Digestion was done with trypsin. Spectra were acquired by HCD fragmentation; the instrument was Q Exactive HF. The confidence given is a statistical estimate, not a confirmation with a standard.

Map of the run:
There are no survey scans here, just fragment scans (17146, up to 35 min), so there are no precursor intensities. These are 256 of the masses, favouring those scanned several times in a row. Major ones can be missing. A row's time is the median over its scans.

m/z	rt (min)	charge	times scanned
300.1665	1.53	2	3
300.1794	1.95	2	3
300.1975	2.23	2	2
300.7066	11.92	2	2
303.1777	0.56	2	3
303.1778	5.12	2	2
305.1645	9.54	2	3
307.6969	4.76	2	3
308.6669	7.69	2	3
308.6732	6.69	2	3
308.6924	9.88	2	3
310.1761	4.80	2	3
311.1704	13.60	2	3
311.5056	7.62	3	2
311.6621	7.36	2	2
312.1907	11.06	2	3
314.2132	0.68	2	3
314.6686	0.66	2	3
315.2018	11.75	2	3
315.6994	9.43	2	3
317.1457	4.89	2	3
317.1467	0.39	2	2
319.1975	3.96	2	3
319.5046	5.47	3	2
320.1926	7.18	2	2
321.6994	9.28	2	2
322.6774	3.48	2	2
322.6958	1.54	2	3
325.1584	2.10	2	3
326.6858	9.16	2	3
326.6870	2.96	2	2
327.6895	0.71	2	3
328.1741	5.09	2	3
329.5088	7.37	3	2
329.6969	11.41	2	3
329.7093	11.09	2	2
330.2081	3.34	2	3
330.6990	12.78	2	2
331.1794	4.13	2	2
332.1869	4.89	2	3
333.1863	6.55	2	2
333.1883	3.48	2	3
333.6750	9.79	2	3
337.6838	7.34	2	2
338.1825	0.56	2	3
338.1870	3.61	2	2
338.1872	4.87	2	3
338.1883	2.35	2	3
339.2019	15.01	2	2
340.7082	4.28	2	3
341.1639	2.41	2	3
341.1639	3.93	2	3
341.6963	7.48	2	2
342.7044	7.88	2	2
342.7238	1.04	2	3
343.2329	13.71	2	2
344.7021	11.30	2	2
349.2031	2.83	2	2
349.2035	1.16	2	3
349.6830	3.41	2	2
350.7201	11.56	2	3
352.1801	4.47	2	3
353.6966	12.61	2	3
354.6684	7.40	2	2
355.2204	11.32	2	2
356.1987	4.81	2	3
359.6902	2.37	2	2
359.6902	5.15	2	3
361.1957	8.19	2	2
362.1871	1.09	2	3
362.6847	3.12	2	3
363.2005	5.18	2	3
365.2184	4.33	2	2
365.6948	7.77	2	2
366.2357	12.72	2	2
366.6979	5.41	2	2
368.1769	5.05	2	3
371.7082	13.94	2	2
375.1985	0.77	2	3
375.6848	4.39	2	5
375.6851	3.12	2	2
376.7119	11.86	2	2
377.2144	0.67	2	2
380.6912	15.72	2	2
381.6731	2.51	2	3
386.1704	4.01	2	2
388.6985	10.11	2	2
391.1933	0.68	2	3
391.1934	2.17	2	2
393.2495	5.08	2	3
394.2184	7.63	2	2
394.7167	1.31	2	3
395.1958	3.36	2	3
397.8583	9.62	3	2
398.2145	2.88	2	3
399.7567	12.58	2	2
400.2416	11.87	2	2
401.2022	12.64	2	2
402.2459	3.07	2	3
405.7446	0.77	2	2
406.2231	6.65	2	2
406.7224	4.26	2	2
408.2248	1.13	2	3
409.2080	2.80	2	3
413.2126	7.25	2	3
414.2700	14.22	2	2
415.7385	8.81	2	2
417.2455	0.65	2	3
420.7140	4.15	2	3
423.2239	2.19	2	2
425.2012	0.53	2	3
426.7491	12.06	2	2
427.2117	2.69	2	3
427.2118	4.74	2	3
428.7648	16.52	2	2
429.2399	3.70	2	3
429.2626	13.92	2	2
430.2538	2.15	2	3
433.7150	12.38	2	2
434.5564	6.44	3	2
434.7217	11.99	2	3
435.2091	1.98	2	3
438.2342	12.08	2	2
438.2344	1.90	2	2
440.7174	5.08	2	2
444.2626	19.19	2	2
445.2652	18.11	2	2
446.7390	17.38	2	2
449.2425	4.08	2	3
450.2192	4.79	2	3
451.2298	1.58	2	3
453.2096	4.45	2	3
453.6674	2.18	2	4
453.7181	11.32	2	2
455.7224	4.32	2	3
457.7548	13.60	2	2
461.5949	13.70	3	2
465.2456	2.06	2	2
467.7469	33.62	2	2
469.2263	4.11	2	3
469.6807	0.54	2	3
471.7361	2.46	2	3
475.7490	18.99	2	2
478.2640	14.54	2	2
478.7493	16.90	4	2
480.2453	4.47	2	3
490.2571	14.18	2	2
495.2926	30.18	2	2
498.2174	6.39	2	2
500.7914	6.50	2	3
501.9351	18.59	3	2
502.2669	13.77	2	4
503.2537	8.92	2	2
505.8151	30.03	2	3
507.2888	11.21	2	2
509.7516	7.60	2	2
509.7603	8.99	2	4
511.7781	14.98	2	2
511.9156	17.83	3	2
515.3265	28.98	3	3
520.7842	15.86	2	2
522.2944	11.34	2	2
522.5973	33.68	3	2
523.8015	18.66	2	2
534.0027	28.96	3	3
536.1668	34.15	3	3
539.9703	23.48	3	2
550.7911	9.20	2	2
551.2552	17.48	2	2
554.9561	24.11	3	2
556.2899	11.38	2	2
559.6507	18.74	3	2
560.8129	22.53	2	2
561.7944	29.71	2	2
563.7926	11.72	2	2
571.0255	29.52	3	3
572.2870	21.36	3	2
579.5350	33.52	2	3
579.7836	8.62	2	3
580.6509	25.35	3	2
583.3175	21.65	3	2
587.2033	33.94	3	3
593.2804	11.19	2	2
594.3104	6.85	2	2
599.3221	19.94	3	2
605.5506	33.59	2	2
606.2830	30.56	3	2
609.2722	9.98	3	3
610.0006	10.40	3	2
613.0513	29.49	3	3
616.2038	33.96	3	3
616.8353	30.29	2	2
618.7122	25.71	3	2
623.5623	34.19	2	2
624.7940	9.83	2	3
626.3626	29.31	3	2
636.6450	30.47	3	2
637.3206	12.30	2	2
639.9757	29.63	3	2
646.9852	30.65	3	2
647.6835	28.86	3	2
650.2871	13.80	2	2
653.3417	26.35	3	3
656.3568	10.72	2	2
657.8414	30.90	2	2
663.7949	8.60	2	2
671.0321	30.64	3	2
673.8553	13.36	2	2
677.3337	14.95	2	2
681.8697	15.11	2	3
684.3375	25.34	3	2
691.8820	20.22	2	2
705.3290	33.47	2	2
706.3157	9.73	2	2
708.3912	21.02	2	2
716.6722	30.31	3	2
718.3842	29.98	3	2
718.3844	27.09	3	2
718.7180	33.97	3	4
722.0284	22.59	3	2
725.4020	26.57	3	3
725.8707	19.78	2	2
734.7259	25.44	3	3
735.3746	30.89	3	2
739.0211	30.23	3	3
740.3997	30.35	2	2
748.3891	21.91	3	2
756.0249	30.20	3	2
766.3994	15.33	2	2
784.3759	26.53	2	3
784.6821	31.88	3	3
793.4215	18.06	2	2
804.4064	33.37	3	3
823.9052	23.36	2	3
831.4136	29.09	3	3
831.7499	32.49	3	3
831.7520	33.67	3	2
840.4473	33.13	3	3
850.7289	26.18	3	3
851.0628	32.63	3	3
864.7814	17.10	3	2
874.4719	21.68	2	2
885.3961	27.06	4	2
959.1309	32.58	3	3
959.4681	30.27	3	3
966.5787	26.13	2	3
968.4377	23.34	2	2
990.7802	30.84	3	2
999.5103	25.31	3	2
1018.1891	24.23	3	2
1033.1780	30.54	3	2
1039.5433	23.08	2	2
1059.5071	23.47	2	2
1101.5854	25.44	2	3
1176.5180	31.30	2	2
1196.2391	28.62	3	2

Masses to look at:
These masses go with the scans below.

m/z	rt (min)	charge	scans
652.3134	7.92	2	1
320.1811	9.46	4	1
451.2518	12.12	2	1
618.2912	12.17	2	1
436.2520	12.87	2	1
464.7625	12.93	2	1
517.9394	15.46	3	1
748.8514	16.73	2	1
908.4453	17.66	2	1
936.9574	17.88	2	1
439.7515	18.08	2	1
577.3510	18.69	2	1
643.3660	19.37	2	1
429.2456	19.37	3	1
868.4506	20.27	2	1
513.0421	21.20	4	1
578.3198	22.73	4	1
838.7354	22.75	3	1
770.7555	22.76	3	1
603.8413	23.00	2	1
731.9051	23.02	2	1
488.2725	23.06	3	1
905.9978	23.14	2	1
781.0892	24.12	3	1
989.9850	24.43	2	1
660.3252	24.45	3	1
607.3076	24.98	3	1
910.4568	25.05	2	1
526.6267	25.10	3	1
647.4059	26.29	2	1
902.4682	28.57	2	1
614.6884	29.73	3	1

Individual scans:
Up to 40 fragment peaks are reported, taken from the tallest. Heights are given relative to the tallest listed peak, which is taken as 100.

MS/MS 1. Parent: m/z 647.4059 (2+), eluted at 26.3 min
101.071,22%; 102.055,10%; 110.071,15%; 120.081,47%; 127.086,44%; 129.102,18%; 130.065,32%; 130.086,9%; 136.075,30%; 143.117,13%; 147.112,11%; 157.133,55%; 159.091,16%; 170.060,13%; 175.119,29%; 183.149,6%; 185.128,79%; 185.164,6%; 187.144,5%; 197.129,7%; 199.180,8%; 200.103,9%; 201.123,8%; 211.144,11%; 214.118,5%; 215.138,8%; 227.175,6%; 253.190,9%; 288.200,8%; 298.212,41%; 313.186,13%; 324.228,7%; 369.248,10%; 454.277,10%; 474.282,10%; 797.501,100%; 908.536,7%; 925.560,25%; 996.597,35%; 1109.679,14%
Match: ALLAQPLLWLR
P(correct): 0.99
Marked peaks: {"y1": 175.119, "y2": 288.200, "y3": 474.282, "y6": 797.501, "y7": 925.560, "y8": 996.597, "y9": 1109.679, "b2": 185.128, "b3": 298.212, "b4": 369.248, "y7-NH3": 908.536, "a2": 157.133, "PL-CO internal": 183.149, "LL-CO internal": 199.180, "AQ internal": 200.103, "PL internal": 211.144, "LL internal": 227.175, "LAQ internal": 313.186, "PLL internal": 324.228, "imm. Q": 101.071, "imm. W": 159.091}

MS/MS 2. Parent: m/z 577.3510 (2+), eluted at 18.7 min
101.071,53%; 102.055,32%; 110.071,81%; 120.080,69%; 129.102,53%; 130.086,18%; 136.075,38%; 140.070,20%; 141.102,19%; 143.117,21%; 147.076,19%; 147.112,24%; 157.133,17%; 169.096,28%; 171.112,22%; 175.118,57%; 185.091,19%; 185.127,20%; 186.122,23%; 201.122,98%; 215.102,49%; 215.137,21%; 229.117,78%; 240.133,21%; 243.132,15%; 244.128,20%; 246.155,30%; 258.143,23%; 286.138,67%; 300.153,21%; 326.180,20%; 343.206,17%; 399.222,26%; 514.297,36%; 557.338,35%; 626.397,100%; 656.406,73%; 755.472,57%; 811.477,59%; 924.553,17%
Match: VDALVVTLPAR
P(correct): 0.99
Marked peaks: {"y1": 175.118, "y2": 246.155, "y3": 343.206, "y5": 557.338, "y6": 656.406, "y7": 755.472, "b2": 215.102, "b3": 286.138, "b4": 399.222, "y3-NH3": 326.180, "a3": 258.143, "DAL internal": 300.153}

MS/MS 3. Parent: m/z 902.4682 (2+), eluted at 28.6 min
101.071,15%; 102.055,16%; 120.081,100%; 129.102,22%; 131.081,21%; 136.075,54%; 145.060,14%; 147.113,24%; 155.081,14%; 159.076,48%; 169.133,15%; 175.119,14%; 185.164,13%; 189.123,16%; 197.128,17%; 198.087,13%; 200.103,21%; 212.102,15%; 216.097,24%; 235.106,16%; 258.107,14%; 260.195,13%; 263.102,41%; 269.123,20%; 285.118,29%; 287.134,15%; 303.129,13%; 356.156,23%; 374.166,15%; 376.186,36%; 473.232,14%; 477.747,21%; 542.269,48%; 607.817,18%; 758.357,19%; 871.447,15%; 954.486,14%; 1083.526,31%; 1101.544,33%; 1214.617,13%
Match: QASITQELTEIVSGASAV
P(correct): 0.90
Marked peaks: {"y2": 189.123, "b2": 200.103, "b3": 287.134, "b7": 758.357, "b8": 871.447, "b10": 1101.544, "b11": 1214.617, "y6-H2O": 473.232, "b3-H2O": 269.123, "b9-H2O": 954.486, "b10-H2O": 1083.526, "a1": 101.071, "SGA-H2O internal": 198.087, "SGA internal": 216.097, "SGAS internal": 303.129, "imm. E": 102.055}

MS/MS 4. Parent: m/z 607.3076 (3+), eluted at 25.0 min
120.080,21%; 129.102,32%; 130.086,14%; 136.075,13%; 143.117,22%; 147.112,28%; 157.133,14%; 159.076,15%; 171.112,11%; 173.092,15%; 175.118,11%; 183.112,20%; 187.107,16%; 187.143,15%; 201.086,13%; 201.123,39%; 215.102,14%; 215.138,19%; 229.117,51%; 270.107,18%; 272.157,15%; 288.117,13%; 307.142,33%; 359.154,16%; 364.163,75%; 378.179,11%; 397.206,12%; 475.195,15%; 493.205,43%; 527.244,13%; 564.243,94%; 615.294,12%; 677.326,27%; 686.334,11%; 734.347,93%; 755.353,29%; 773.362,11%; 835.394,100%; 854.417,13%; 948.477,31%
Match: LDVDTAASVITGIAEGC(+57.02)K
P(correct): 0.99
Marked peaks: {"y1": 147.112, "y2": 307.142, "y3": 364.163, "y4": 493.205, "y5": 564.243, "y6": 677.326, "y7": 734.347, "y8": 835.394, "y9": 948.477, "b2": 229.117, "b6": 615.294, "b7": 686.334, "b8": 773.362, "y1-H2O": 129.102, "y1-NH3": 130.086, "y4-H2O": 475.195, "b8-H2O": 755.353, "b9-H2O": 854.417, "a2": 201.123, "GI-CO internal": 143.117, "AS internal": 159.076, "GI internal": 171.112, "TA internal": 173.092, "SV internal": 187.107, "IT-CO internal": 187.143, "AE internal": 201.086, "DV internal": 215.102, "IT internal": 215.138, "DTA-H2O internal": 270.107, "ITG internal": 272.157, "DTA internal": 288.117, "DTAA internal": 359.154}

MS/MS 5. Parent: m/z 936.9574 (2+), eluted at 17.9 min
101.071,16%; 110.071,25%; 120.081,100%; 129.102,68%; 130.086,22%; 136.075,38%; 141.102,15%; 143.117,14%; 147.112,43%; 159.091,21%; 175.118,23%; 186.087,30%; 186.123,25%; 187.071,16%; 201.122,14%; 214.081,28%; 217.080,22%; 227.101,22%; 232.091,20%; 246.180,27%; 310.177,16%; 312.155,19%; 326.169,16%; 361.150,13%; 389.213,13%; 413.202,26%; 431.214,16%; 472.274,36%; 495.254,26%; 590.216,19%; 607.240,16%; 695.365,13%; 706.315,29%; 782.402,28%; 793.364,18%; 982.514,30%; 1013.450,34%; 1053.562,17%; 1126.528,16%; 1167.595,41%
Match: (+57.02)-SSFNNVNASISSINAYK
P(correct): 0.65
Marked peaks: {"y1": 147.112, "y2": 310.177, "y4": 495.254, "y6": 695.365, "y7": 782.402, "y9": 982.514, "y10": 1053.562, "y11": 1167.595, "b2": 232.091, "b5": 607.240, "b6": 706.315, "y1-H2O": 129.102, "y1-NH3": 130.086, "b2-H2O": 214.081, "b3-H2O": 361.150, "b5-NH3": 590.216, "NA internal": 186.087, "SI internal": 201.122, "imm. F": 120.081, "imm. Y": 136.075}

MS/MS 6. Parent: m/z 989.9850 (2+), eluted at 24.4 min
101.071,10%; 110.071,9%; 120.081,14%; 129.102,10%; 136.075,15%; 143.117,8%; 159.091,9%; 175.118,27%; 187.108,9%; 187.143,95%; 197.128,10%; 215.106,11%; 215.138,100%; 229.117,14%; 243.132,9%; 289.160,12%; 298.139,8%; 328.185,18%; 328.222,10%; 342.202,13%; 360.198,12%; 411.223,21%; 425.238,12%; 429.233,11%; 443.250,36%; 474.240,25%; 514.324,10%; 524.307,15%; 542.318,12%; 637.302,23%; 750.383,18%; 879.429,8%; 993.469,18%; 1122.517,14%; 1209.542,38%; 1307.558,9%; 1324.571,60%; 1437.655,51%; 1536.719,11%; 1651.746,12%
Match: TLLDVLDSENELYNANR
P(correct): 0.99
Marked peaks: {"y1": 175.118, "y2": 289.160, "y3": 360.198, "y4": 474.240, "y5": 637.302, "y6": 750.383, "y7": 879.429, "y8": 993.469, "y9": 1122.517, "y10": 1209.542, "y11": 1324.571, "y12": 1437.655, "y13": 1536.719, "y14": 1651.746, "b2": 215.138, "b3": 328.222, "b4": 443.250, "b5": 542.318, "y11-NH3": 1307.558, "b2-H2O": 197.128, "b4-H2O": 425.238, "b5-H2O": 524.307, "a2": 187.143, "a5": 514.324, "LD internal": 229.117, "EL internal": 243.132, "LDV internal": 328.185, "LLD internal": 342.202, "imm. Y": 136.075}

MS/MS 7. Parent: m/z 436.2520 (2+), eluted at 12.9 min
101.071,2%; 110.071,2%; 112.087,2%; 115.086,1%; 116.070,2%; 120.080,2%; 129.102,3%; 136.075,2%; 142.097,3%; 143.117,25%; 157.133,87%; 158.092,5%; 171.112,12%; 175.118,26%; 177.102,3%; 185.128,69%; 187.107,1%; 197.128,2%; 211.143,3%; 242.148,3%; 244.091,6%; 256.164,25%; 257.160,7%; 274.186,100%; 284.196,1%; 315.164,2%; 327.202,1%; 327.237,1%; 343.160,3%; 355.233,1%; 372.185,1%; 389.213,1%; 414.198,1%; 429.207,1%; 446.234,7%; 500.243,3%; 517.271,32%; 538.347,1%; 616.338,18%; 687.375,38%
Match: ALAVAGDVR
P(correct): 0.99
Marked peaks: {"y1": 175.118, "y2": 274.186, "y3": 389.213, "y4": 446.234, "y5": 517.271, "y6": 616.338, "y7": 687.375, "b2": 185.128, "b3": 256.164, "b4": 355.233, "y1-NH3": 158.092, "y2-NH3": 257.160, "y3-NH3": 372.185, "y4-NH3": 429.207, "y5-NH3": 500.243, "a2": 157.133, "a4": 327.237, "AV-CO internal": 143.117, "AV internal": 171.112, "AVA internal": 242.148, "AGD internal": 244.091, "LAV internal": 284.196, "VAGD internal": 343.160, "imm. R-NH3": 112.087}

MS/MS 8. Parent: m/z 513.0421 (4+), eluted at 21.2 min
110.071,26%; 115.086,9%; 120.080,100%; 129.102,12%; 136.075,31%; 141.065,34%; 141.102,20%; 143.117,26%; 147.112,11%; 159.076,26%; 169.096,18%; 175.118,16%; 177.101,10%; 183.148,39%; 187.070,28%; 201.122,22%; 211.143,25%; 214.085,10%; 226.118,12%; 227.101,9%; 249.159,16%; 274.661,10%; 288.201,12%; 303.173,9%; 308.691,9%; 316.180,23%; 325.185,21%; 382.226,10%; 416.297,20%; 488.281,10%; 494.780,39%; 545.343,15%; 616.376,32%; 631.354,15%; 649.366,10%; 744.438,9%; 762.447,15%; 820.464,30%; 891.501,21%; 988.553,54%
Match: ADLPLLSHTLPAGFAELRK
P(correct): 0.99
Marked peaks: {"y1": 147.112, "y3": 416.297, "y4": 545.343, "y5": 616.376, "y5++": 308.691, "y6++": 382.226, "y7": 820.464, "y8": 891.501, "y9": 988.553, "y9++": 494.780, "b2": 187.070, "y1-H2O": 129.102, "a2": 159.076, "PA-CO internal": 141.102, "PA internal": 169.096, "LP-CO internal": 183.148, "LS internal": 201.122, "LP internal": 211.143, "PAG internal": 226.118, "PLLSHT internal": 649.366, "imm. H": 110.071, "imm. F": 120.080}

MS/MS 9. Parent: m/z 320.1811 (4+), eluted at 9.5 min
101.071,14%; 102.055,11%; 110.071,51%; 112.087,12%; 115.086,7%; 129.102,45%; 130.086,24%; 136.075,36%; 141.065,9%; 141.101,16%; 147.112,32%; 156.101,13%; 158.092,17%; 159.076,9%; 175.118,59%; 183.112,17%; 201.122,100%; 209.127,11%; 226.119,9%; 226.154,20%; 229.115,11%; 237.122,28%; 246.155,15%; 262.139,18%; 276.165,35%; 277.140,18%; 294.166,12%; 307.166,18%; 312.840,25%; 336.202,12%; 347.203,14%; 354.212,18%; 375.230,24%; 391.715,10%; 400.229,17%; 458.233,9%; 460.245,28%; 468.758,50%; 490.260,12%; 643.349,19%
Match: IDIHRPAQTAR
P(correct): 0.99
Marked peaks: {"y1": 175.118, "y2": 246.155, "y3": 347.203, "y6": 643.349, "y7++": 400.229, "y8++": 468.758, "y8+++": 312.840, "b2": 229.115, "y1-NH3": 158.092, "y4-NH3": 458.233, "y7-NH3++": 391.715, "y8-NH3++": 460.245, "a2": 201.122, "HR internal": 294.166, "imm. Q": 101.071, "imm. H": 110.071, "imm. R-NH3": 112.087}

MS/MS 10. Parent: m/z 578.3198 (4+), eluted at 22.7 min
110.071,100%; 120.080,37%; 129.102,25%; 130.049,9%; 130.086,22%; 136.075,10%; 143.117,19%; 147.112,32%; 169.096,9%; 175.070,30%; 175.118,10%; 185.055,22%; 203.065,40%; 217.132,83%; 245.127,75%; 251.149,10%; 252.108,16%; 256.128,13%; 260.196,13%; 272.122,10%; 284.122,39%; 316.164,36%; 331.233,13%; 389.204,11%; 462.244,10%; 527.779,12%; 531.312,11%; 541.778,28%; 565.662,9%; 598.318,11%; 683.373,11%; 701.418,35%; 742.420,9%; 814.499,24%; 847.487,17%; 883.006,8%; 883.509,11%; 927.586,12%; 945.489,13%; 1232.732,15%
Match: DSVPFAPLHNPAHLIGIAEALK
P(correct): 0.99
Marked peaks: {"y1": 147.112, "y2": 260.196, "y3": 331.233, "y5": 531.312, "y7": 701.418, "y8": 814.499, "y9": 927.586, "y12": 1232.732, "y14++": 742.420, "y16++": 847.487, "y17++": 883.006, "b2": 203.065, "y1-H2O": 129.102, "y1-NH3": 130.086, "b2-H2O": 185.055, "b3-H2O": 284.122, "a2": 175.070, "AP internal": 169.096, "PF-CO internal": 217.132, "PF internal": 245.127, "LH internal": 251.149, "HN internal": 252.108, "AEA internal": 272.122, "PFA internal": 316.164, "PLHN internal": 462.244, "imm. H": 110.071, "imm. F": 120.080, "y17++ M+1": 883.509}

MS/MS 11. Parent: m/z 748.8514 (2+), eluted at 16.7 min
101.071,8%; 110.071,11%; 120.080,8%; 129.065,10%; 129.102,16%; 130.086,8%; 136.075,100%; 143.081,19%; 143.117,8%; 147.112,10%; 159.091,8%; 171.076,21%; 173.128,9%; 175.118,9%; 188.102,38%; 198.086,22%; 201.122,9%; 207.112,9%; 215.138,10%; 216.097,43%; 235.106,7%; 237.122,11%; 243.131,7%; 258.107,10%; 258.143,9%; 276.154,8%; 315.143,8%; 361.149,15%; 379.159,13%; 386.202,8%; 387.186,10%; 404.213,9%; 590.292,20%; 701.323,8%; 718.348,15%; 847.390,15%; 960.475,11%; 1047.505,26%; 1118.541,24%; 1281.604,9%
Match: NTYASLEQWQEK
P(correct): 0.99
Marked peaks: {"y1": 147.112, "y2": 276.154, "y3": 404.213, "y4": 590.292, "y5": 718.348, "y6": 847.390, "y7": 960.475, "y8": 1047.505, "y9": 1118.541, "y10": 1281.604, "b2": 216.097, "b3": 379.159, "y1-H2O": 129.102, "y1-NH3": 130.086, "y2-H2O": 258.143, "y3-H2O": 386.202, "y3-NH3": 387.186, "y5-NH3": 701.323, "b2-H2O": 198.086, "b3-H2O": 361.149, "a2": 188.102, "SL-CO internal": 173.128, "SL internal": 201.122, "YA-CO internal": 207.112, "LE-CO internal": 215.138, "YA internal": 235.106, "LE internal": 243.131, "EQ internal": 258.107, "QW internal": 315.143, "imm. Q": 101.071, "imm. Y": 136.075, "imm. W": 159.091}

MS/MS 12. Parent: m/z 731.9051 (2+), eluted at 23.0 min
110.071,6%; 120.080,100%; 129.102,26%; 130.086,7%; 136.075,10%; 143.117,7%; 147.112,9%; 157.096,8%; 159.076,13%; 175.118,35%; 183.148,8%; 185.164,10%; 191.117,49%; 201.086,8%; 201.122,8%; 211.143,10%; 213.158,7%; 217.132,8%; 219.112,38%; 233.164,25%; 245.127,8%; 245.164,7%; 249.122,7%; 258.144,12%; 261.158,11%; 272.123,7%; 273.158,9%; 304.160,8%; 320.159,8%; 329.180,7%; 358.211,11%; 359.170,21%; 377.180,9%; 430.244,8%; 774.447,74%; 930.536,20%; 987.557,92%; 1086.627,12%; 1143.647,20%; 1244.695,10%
Match: AFTGVGGVPLFIER
P(correct): 0.99
Marked peaks: {"y1": 175.118, "y2": 304.160, "y6": 774.447, "y8": 930.536, "y9": 987.557, "y10": 1086.627, "y11": 1143.647, "y12": 1244.695, "b2": 219.112, "b3": 320.159, "b4": 377.180, "b4-H2O": 359.170, "a2": 191.117, "GV-CO internal": 129.102, "GV internal": 157.096, "TG internal": 159.076, "PL-CO internal": 183.148, "PL internal": 211.143, "LF-CO internal": 233.164, "FT internal": 249.122, "TGV internal": 258.144, "LF internal": 261.158, "PLF internal": 358.211, "imm. F": 120.080}

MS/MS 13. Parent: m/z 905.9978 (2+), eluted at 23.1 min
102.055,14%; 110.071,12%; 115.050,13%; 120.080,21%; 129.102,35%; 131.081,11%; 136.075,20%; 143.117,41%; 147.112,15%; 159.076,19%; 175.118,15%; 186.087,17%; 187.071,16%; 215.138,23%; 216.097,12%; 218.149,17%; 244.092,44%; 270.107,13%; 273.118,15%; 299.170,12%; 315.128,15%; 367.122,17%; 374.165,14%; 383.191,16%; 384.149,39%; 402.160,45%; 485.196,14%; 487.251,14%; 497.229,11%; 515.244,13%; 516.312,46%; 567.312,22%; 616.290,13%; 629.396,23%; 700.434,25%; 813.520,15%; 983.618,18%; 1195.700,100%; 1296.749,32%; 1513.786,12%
Match: SAGGEITPDGLLAIGQIAK
P(correct): 0.99
Marked peaks: {"y1": 147.112, "y2": 218.149, "y5": 516.312, "y6": 629.396, "y7": 700.434, "y8": 813.520, "y10": 983.618, "y12": 1195.700, "y13": 1296.749, "b2": 159.076, "b3": 216.097, "b4": 273.118, "b5": 402.160, "b6": 515.244, "b7": 616.290, "y1-H2O": 129.102, "b5-H2O": 384.149, "b6-H2O": 497.229, "a2": 131.081, "a5": 374.165, "a6": 487.251, "GG internal": 115.050, "GQ internal": 186.087, "GE internal": 187.071, "IT internal": 215.138, "GGE internal": 244.092, "PDG internal": 270.107, "IGQ internal": 299.170, "AGGE internal": 315.128, "PDGL internal": 383.191, "PDGLLA internal": 567.312, "imm. E": 102.055}

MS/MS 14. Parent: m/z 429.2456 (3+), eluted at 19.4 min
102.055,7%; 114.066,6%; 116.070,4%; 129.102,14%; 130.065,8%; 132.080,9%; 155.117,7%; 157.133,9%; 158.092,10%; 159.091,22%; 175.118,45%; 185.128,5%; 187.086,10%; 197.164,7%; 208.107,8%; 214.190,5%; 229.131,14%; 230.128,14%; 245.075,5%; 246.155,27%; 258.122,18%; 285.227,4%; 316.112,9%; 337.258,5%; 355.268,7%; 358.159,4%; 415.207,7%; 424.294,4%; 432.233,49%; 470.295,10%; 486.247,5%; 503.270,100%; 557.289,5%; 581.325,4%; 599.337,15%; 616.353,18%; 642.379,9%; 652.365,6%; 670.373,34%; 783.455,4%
Match: KLIDEAIAWAR
P(correct): 0.99
Marked peaks: {"y1": 175.118, "y2": 246.155, "y3": 432.233, "y4": 503.270, "y5": 616.353, "b3": 355.268, "b4": 470.295, "b5": 599.337, "b6": 670.373, "b7": 783.455, "y1-NH3": 158.092, "y2-NH3": 229.131, "y3-NH3": 415.207, "y3-NH3++": 208.107, "y4-NH3": 486.247, "b3-H2O": 337.258, "b5-H2O": 581.325, "b6-H2O": 652.365, "a2": 214.190, "a6": 642.379, "AI-CO internal": 157.133, "AI internal": 185.128, "AW-CO internal": 230.128, "DE internal": 245.075, "AW internal": 258.122, "DEA internal": 316.112, "IDE internal": 358.159, "imm. E": 102.055, "imm. W": 159.091}

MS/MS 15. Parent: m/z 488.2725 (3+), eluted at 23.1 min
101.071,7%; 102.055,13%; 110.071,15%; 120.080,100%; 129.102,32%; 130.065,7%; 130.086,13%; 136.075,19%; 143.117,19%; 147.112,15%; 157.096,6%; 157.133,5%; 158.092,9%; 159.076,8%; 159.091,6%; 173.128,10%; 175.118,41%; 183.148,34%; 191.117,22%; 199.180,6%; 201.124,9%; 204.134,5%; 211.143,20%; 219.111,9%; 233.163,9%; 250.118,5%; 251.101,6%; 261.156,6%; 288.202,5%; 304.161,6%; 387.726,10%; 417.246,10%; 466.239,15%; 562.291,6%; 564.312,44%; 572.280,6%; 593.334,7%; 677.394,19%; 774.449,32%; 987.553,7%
The same neutral mass as scan 12, at another charge and at about the same time. The peaks in common include that scan's b2, y1, y2, y6 and y9.
Match: AFTGVGGVPLFIER
P(correct): 0.99
Marked peaks: {"y1": 175.118, "y2": 304.161, "y3": 417.246, "y4": 564.312, "y5": 677.394, "y6": 774.449, "y6++": 387.726, "y9": 987.553, "b2": 219.111, "y1-NH3": 158.092, "b7-H2O": 572.280, "a2": 191.117, "GV-CO internal": 129.102, "GV internal": 157.096, "TG internal": 159.076, "PL-CO internal": 183.148, "PL internal": 211.143, "LF-CO internal": 233.163, "LF internal": 261.156, "imm. E": 102.055, "imm. F": 120.080}

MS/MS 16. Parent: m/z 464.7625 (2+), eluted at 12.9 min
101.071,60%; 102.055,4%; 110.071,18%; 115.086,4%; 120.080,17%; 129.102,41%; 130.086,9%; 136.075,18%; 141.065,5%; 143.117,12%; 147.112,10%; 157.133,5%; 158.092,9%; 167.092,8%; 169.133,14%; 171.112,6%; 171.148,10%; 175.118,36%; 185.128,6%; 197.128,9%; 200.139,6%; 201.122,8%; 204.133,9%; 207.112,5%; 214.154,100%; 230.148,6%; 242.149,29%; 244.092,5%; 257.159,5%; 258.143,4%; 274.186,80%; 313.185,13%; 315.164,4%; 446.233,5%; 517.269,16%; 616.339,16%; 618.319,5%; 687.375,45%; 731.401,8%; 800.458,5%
Relative to scan 7, this peptide measures about 57.02 Da heavier. The peaks in common include scan 7's y1, y2, y4, y5, y6 and y7. Shifted by that mass: that scan's b2 to 242.149, b3 to 313.185.
Match: (+57.02)-ALAVAGDVR
P(correct): 0.90
Marked peaks: {"y1": 175.118, "y2": 274.186, "y4": 446.233, "y5": 517.269, "y6": 616.339, "y7": 687.375, "y8": 800.458, "b2": 242.149, "b3": 313.185, "y1-NH3": 158.092, "y2-NH3": 257.159, "a1": 101.071, "a2": 214.154, "AV-CO internal": 143.117, "LA-CO internal": 157.133, "AV internal": 171.112, "LA internal": 185.128, "AGD internal": 244.092}

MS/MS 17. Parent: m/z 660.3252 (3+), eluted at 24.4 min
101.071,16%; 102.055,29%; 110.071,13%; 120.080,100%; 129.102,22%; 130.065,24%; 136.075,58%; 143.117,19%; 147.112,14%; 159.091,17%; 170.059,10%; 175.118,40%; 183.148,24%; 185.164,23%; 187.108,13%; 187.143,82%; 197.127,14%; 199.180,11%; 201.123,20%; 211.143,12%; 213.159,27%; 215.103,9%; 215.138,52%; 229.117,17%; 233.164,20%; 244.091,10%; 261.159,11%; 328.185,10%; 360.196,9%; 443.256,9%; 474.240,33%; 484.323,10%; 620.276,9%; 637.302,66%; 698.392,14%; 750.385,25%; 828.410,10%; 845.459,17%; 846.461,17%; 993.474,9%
The same neutral mass as scan 6, in a different charge state and at about the same time. Recurring here: scan 6's b2, y1, y3, y4, y5, y6 and y8.
Match: TLLDVLDSENELYNANR
P(correct): 0.99
Marked peaks: {"y1": 175.118, "y3": 360.196, "y4": 474.240, "y5": 637.302, "y6": 750.385, "y8": 993.474, "b2": 215.138, "y5-NH3": 620.276, "b2-H2O": 197.127, "a2": 187.143, "VL-CO internal": 185.164, "DV-CO internal": 187.108, "LD-CO internal": 201.123, "VL internal": 213.159, "DV internal": 215.103, "LD internal": 229.117, "EN internal": 244.091, "LDV internal": 328.185, "imm. E": 102.055, "imm. Y": 136.075}

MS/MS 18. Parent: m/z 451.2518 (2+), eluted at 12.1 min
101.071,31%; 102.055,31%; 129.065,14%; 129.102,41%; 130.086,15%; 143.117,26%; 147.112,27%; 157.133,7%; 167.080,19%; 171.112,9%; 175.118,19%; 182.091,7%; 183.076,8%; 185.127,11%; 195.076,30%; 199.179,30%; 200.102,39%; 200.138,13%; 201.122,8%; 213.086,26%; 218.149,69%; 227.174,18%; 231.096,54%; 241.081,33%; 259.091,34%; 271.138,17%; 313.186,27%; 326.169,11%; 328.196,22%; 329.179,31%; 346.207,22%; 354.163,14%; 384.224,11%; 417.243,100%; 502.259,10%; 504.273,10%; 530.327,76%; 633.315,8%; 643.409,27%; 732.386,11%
Match: EEILAQAK
P(correct): 0.98
Marked peaks: {"y1": 147.112, "y2": 218.149, "y3": 346.207, "y4": 417.243, "y5": 530.327, "y6": 643.409, "b2": 259.091, "y1-H2O": 129.102, "y1-NH3": 130.086, "y2-H2O": 200.138, "y2-NH3": 201.122, "y3-H2O": 328.196, "y3-NH3": 329.179, "b2-H2O": 241.081, "b3-H2O": 354.163, "a1": 102.055, "a2": 231.096, "LA-CO internal": 157.133, "LA internal": 185.127, "IL-CO internal": 199.179, "AQ internal": 200.102, "IL internal": 227.174, "AQA internal": 271.138, "LAQ internal": 313.186, "LAQA internal": 384.224, "imm. Q": 101.071}

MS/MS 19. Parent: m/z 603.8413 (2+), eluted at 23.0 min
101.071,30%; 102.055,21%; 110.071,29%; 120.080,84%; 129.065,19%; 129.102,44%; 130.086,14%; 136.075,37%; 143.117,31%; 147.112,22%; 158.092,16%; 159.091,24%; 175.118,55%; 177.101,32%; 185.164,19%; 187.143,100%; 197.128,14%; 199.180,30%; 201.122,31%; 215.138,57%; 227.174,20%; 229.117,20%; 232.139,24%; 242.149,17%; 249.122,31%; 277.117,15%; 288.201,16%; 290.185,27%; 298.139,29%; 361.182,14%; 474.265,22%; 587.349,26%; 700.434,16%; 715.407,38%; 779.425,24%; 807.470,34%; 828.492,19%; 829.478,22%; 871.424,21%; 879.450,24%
Match: AGASLSFLTALR
P(correct): 0.60
Marked peaks: {"y1": 175.118, "y2": 288.201, "y7": 807.470, "b2": 129.065, "y1-NH3": 158.092, "a2": 101.071, "imm. F": 120.080}

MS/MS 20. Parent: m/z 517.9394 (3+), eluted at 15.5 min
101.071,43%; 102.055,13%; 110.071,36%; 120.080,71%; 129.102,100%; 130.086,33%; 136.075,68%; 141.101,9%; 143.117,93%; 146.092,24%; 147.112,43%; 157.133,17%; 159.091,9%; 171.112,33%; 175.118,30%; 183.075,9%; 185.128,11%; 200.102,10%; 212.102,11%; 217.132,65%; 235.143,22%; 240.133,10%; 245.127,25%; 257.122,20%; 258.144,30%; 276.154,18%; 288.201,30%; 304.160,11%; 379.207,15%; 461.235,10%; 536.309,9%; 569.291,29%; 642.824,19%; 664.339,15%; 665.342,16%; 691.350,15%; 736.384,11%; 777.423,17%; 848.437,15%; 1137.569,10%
Match: VAPFTGDKAEFIEK
P(correct): 0.99
Marked peaks: {"y1": 147.112, "y2": 276.154, "y4": 536.309, "y5": 665.342, "y6": 736.384, "y10": 1137.569, "y10++": 569.291, "y11++": 642.824, "y12++": 691.350, "y12+++": 461.235, "b2": 171.112, "y1-H2O": 129.102, "y1-NH3": 130.086, "y2-H2O": 258.144, "a2": 143.117, "PF-CO internal": 217.132, "PF internal": 245.127, "imm. E": 102.055, "imm. F": 120.080}

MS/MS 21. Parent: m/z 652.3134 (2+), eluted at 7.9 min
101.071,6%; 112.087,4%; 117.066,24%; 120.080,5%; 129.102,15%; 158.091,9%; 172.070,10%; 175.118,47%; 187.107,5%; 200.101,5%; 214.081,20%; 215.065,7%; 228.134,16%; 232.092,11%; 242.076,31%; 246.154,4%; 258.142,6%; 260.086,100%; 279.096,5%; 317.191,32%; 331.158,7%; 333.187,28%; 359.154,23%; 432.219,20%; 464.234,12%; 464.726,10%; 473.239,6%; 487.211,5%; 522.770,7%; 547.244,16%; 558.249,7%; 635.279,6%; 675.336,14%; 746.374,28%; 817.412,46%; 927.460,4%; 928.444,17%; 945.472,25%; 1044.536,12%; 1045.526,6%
Match: (+57.02)-SDVQAAKDDAAR
P(correct): 0.75
Marked peaks: {"y1": 175.118, "y2": 246.154, "y3": 317.191, "y4": 432.219, "y5": 547.244, "y6": 675.336, "y7": 746.374, "y8": 817.412, "y9": 945.472, "y9++": 473.239, "y10": 1044.536, "y10++": 522.770, "b2": 260.086, "b3": 359.154, "b4": 487.211, "b5": 558.249, "y1-NH3": 158.091, "y9-H2O": 927.460, "y9-NH3": 928.444, "y9-H2O++": 464.234, "y9-NH3++": 464.726, "b2-H2O": 242.076, "a1": 117.066, "a2": 232.092, "a3": 331.158, "QA internal": 200.101, "VQ internal": 228.134, "imm. Q": 101.071, "imm. R-NH3": 112.087}

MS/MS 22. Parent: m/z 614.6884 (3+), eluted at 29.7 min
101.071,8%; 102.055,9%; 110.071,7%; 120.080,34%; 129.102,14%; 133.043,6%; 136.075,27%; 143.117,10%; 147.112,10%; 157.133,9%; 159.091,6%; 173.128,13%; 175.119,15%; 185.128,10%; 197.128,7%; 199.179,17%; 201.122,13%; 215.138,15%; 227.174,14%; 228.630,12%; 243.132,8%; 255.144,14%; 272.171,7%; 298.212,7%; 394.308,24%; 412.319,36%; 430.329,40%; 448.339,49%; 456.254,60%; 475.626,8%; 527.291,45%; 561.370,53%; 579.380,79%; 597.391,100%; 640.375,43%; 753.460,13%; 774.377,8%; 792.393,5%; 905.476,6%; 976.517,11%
Match: ELYC(+57.02)LLLALLLAPSPR
P(correct): 0.99
Marked peaks: {"y1": 175.119, "y2": 272.171, "y4": 456.254, "y4++": 228.630, "y5": 527.291, "y6": 640.375, "y7": 753.460, "b2": 243.132, "b6": 792.393, "b7": 905.476, "b8": 976.517, "y2-NH3": 255.144, "b6-H2O": 774.377, "a1": 102.055, "a2": 215.138, "LLA internal": 298.212, "imm. C(cam)": 133.043, "imm. Y": 136.075}

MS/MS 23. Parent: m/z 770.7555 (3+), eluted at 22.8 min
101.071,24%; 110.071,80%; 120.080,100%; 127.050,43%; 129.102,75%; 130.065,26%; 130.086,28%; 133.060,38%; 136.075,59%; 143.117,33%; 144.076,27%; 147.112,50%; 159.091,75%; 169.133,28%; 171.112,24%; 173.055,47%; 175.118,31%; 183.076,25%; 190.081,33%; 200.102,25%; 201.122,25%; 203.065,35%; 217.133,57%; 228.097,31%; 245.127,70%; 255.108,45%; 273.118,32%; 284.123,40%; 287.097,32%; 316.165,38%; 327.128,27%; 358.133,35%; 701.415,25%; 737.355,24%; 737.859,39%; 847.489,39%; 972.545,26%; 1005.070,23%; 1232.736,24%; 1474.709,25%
Same neutral mass as scan 10, at another charge and at about the same time. The peaks in common include scan 10's b2, y1, y7, y12 and y16++.
Match: DSVPFAPLHNPAHLIGIAEALK
P(correct): 0.90
Marked peaks: {"y1": 147.112, "y7": 701.415, "y12": 1232.736, "y16++": 847.489, "y19++": 1005.070, "b2": 203.065, "y1-H2O": 129.102, "y1-NH3": 130.086, "b3-H2O": 284.123, "PFA internal": 316.165, "imm. H": 110.071, "imm. F": 120.080}

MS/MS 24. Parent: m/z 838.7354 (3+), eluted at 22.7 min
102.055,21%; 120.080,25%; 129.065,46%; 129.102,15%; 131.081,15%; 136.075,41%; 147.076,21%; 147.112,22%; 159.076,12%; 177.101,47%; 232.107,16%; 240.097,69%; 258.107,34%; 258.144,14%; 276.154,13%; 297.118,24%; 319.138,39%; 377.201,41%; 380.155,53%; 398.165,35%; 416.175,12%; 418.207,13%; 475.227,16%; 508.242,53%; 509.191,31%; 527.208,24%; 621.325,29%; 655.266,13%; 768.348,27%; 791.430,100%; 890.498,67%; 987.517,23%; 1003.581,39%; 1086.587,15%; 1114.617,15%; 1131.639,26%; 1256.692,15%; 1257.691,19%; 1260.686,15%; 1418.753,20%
Match: no confident match

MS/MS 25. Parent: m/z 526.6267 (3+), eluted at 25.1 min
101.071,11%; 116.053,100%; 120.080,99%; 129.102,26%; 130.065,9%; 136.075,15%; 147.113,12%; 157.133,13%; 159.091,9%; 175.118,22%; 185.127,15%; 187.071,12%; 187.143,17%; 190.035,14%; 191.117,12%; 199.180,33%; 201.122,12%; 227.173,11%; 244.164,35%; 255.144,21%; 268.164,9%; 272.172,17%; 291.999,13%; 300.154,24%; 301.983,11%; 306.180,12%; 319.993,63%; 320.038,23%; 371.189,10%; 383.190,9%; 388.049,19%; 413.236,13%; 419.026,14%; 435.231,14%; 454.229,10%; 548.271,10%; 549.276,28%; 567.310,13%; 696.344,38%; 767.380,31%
Match: IIDALATLAFNYPR
P(correct): 0.99
Marked peaks: {"y1": 175.118, "y2": 272.172, "y3": 435.231, "y4": 549.276, "y5": 696.344, "y6": 767.380, "b2": 227.173, "b4": 413.236, "y2-NH3": 255.144, "a2": 199.180, "IDA internal": 300.154, "DALA internal": 371.189, "imm. F": 120.080, "imm. Y": 136.075}

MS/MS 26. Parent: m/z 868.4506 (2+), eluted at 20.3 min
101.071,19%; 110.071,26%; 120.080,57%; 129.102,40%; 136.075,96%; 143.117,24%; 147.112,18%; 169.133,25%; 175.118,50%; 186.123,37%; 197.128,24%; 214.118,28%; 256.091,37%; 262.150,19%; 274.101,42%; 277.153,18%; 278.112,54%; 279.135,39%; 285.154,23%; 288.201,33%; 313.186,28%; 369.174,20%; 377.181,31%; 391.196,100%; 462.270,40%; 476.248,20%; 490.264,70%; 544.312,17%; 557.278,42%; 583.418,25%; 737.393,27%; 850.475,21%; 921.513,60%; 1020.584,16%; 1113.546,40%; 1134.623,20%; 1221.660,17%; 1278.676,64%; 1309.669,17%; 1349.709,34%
Match: DGTLAGSNVALYQAISR
P(correct): 0.99
Marked peaks: {"y1": 175.118, "y2": 262.150, "y6": 737.393, "y7": 850.475, "y8": 921.513, "y9": 1020.584, "y10": 1134.623, "y11": 1221.660, "y12": 1278.676, "y13": 1349.709, "b3": 274.101, "b3-H2O": 256.091, "b4-H2O": 369.174, "NVA internal": 285.154, "QAI internal": 313.186, "ALYQ internal": 476.248, "imm. Q": 101.071, "imm. Y": 136.075}

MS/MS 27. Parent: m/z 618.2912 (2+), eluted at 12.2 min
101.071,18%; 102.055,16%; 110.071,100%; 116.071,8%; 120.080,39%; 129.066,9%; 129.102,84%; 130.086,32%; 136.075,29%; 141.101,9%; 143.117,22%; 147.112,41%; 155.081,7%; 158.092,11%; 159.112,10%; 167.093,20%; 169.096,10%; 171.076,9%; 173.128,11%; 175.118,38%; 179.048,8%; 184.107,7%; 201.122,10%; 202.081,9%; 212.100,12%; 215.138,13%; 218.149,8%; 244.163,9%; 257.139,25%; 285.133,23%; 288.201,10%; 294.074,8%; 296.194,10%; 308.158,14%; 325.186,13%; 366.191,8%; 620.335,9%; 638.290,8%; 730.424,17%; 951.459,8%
Match: PGEKSDGC(+57.02)VSAK at M+1
P(correct): 0.35
Lower-ranked matches: HFVEQNDFAK at M+1 (confidence 0.10)
Marked peaks, assuming the first: {"y1": 147.112, "y2": 218.149, "y9": 951.459, "b2": 155.081, "y1-H2O": 129.102, "y1-NH3": 130.086, "y2-NH3": 201.122, "imm. E": 102.055}

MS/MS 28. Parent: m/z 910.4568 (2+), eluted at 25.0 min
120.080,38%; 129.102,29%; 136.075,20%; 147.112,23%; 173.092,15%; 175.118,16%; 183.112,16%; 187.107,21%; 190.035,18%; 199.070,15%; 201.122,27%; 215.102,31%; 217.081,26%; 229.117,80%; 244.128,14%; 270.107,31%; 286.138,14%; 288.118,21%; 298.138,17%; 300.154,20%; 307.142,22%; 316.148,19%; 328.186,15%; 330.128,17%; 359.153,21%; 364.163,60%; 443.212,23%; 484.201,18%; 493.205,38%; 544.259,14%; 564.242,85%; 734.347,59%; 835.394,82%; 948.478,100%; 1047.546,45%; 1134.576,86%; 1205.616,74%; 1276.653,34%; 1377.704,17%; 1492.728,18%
The same neutral mass as scan 4, at another charge and at about the same time. Recurring here: that scan's y1, y2, y3, y4, y5, y7, y8 and y9.
Match: LDVDTAASVITGIAEGC(+57.02)K
P(correct): 0.99
Marked peaks: {"y1": 147.112, "y2": 307.142, "y3": 364.163, "y4": 493.205, "y5": 564.242, "y7": 734.347, "y8": 835.394, "y9": 948.478, "y10": 1047.546, "y11": 1134.576, "y12": 1205.616, "y13": 1276.653, "y14": 1377.704, "y15": 1492.728, "b2": 229.117, "b3": 328.186, "b4": 443.212, "b5": 544.259, "y1-H2O": 129.102, "a2": 201.122, "TA internal": 173.092, "SV internal": 187.107, "DT-H2O internal": 199.070, "DV internal": 215.102, "DT internal": 217.081, "TAA internal": 244.128, "DTA-H2O internal": 270.107, "DTA internal": 288.118, "VDT-H2O internal": 298.138, "VDT internal": 316.148, "DVD internal": 330.128, "DTAA internal": 359.153}

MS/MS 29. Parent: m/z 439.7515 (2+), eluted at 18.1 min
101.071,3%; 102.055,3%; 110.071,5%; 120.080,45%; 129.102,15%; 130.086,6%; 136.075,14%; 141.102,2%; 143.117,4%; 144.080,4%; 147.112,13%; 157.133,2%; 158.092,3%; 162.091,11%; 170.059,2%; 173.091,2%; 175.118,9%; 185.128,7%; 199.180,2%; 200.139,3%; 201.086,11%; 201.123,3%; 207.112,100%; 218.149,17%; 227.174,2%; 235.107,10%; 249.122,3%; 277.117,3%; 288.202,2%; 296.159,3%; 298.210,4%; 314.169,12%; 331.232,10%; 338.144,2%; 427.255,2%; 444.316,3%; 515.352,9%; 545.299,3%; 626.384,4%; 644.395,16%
Match: SFEALLAK
P(correct): 0.99
Marked peaks: {"y1": 147.112, "y2": 218.149, "y3": 331.232, "y4": 444.316, "y5": 515.352, "y6": 644.395, "b2": 235.107, "y1-H2O": 129.102, "y1-NH3": 130.086, "y2-H2O": 200.139, "y2-NH3": 201.123, "y6-H2O": 626.384, "a2": 207.112, "AL-CO internal": 157.133, "EA-CO internal": 173.091, "AL internal": 185.128, "LL-CO internal": 199.180, "EA internal": 201.086, "LL internal": 227.174, "FE-CO internal": 249.122, "FE internal": 277.117, "EAL-H2O internal": 296.159, "ALL internal": 298.210, "EAL internal": 314.169, "EALL internal": 427.255, "imm. E": 102.055, "imm. F": 120.080}

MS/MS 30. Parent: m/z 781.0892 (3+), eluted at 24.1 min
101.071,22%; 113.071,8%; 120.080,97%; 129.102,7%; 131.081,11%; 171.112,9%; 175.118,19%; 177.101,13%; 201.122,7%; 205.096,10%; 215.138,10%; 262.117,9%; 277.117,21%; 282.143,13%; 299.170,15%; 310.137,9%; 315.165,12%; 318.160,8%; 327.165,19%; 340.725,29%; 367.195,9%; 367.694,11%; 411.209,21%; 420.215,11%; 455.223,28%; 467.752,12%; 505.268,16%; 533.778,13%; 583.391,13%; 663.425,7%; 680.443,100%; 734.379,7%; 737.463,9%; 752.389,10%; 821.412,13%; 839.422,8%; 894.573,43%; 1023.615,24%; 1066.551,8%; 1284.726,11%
Match: no reliable match

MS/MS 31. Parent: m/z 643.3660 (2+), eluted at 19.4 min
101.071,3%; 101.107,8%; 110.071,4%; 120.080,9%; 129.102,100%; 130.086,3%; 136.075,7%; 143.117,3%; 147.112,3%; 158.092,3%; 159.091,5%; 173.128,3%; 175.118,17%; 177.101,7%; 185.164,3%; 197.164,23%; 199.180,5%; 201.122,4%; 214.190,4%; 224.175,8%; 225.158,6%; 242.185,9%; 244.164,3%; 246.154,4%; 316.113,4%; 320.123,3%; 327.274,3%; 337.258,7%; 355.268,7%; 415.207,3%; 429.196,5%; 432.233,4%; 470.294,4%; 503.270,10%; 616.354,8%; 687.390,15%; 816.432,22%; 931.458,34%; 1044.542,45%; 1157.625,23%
Same neutral mass as scan 14, at another charge and at about the same time. The peaks in common include that scan's b3, b4, y1, y2, y3, y4 and y5.
Match: KLIDEAIAWAR
P(correct): 0.99
Marked peaks: {"y1": 175.118, "y2": 246.154, "y3": 432.233, "y4": 503.270, "y5": 616.354, "y6": 687.390, "y7": 816.432, "y8": 931.458, "y9": 1044.542, "y10": 1157.625, "b2": 242.185, "b3": 355.268, "b4": 470.294, "y1-NH3": 158.092, "y3-NH3": 415.207, "b2-H2O": 224.175, "b2-NH3": 225.158, "b3-H2O": 337.258, "a1": 101.107, "a2": 214.190, "a3": 327.274, "DEA internal": 316.113, "IDEA internal": 429.196, "imm. W": 159.091}

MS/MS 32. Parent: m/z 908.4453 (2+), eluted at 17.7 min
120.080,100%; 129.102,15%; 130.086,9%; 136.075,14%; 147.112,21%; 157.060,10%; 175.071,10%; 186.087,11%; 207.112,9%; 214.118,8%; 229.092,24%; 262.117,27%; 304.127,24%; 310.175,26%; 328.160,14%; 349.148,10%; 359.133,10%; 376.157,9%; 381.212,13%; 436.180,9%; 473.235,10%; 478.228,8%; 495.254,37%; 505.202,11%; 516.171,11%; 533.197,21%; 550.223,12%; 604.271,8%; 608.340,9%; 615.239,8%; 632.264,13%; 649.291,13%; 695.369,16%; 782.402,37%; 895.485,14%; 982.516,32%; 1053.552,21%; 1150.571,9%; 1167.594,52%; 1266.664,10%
Match: SSFNNVNASISSINAYK
P(correct): 0.99
Marked peaks: {"y1": 147.112, "y2": 310.175, "y3": 381.212, "y4": 495.254, "y5": 608.340, "y6": 695.369, "y7": 782.402, "y8": 895.485, "y9": 982.516, "y10": 1053.552, "y11": 1167.594, "y12": 1266.664, "b2": 175.071, "b4": 436.180, "b5": 550.223, "b6": 649.291, "y1-H2O": 129.102, "y1-NH3": 130.086, "y4-NH3": 478.228, "y11-NH3": 1150.571, "b2-H2O": 157.060, "b3-H2O": 304.127, "b5-NH3": 533.197, "b6-NH3": 632.264, "NA internal": 186.087, "NV internal": 214.118, "NN internal": 229.092, "FN internal": 262.117, "NNV internal": 328.160, "SFN internal": 349.148, "FNN internal": 376.157, "imm. F": 120.080, "imm. Y": 136.075}

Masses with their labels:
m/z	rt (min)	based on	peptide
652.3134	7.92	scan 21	(+57.02)-SDVQAAKDDAAR (uncertain)
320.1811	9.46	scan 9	IDIHRPAQTAR
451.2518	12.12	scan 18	EEILAQAK
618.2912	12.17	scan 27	PGEKSDGC(+57.02)VSAK at M+1 (only a guess)
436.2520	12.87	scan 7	ALAVAGDVR
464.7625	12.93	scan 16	(+57.02)-ALAVAGDVR
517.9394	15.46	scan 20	VAPFTGDKAEFIEK
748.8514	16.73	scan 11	NTYASLEQWQEK
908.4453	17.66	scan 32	SSFNNVNASISSINAYK
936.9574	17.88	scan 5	(+57.02)-SSFNNVNASISSINAYK (uncertain)
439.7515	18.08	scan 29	SFEALLAK
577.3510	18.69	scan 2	VDALVVTLPAR
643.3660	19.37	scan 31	KLIDEAIAWAR
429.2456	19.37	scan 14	KLIDEAIAWAR
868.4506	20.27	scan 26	DGTLAGSNVALYQAISR
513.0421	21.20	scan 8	ADLPLLSHTLPAGFAELRK
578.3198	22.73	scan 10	DSVPFAPLHNPAHLIGIAEALK
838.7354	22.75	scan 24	not assigned
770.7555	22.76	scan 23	DSVPFAPLHNPAHLIGIAEALK
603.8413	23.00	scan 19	AGASLSFLTALR (uncertain)
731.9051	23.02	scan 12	AFTGVGGVPLFIER
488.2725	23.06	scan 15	AFTGVGGVPLFIER
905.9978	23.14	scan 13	SAGGEITPDGLLAIGQIAK
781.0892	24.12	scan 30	not assigned
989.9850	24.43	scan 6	TLLDVLDSENELYNANR
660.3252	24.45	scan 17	TLLDVLDSENELYNANR
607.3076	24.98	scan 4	LDVDTAASVITGIAEGC(+57.02)K
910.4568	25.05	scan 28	LDVDTAASVITGIAEGC(+57.02)K
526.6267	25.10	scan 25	IIDALATLAFNYPR
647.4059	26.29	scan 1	ALLAQPLLWLR
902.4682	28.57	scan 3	QASITQELTEIVSGASAV
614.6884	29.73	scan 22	ELYC(+57.02)LLLALLLAPSPR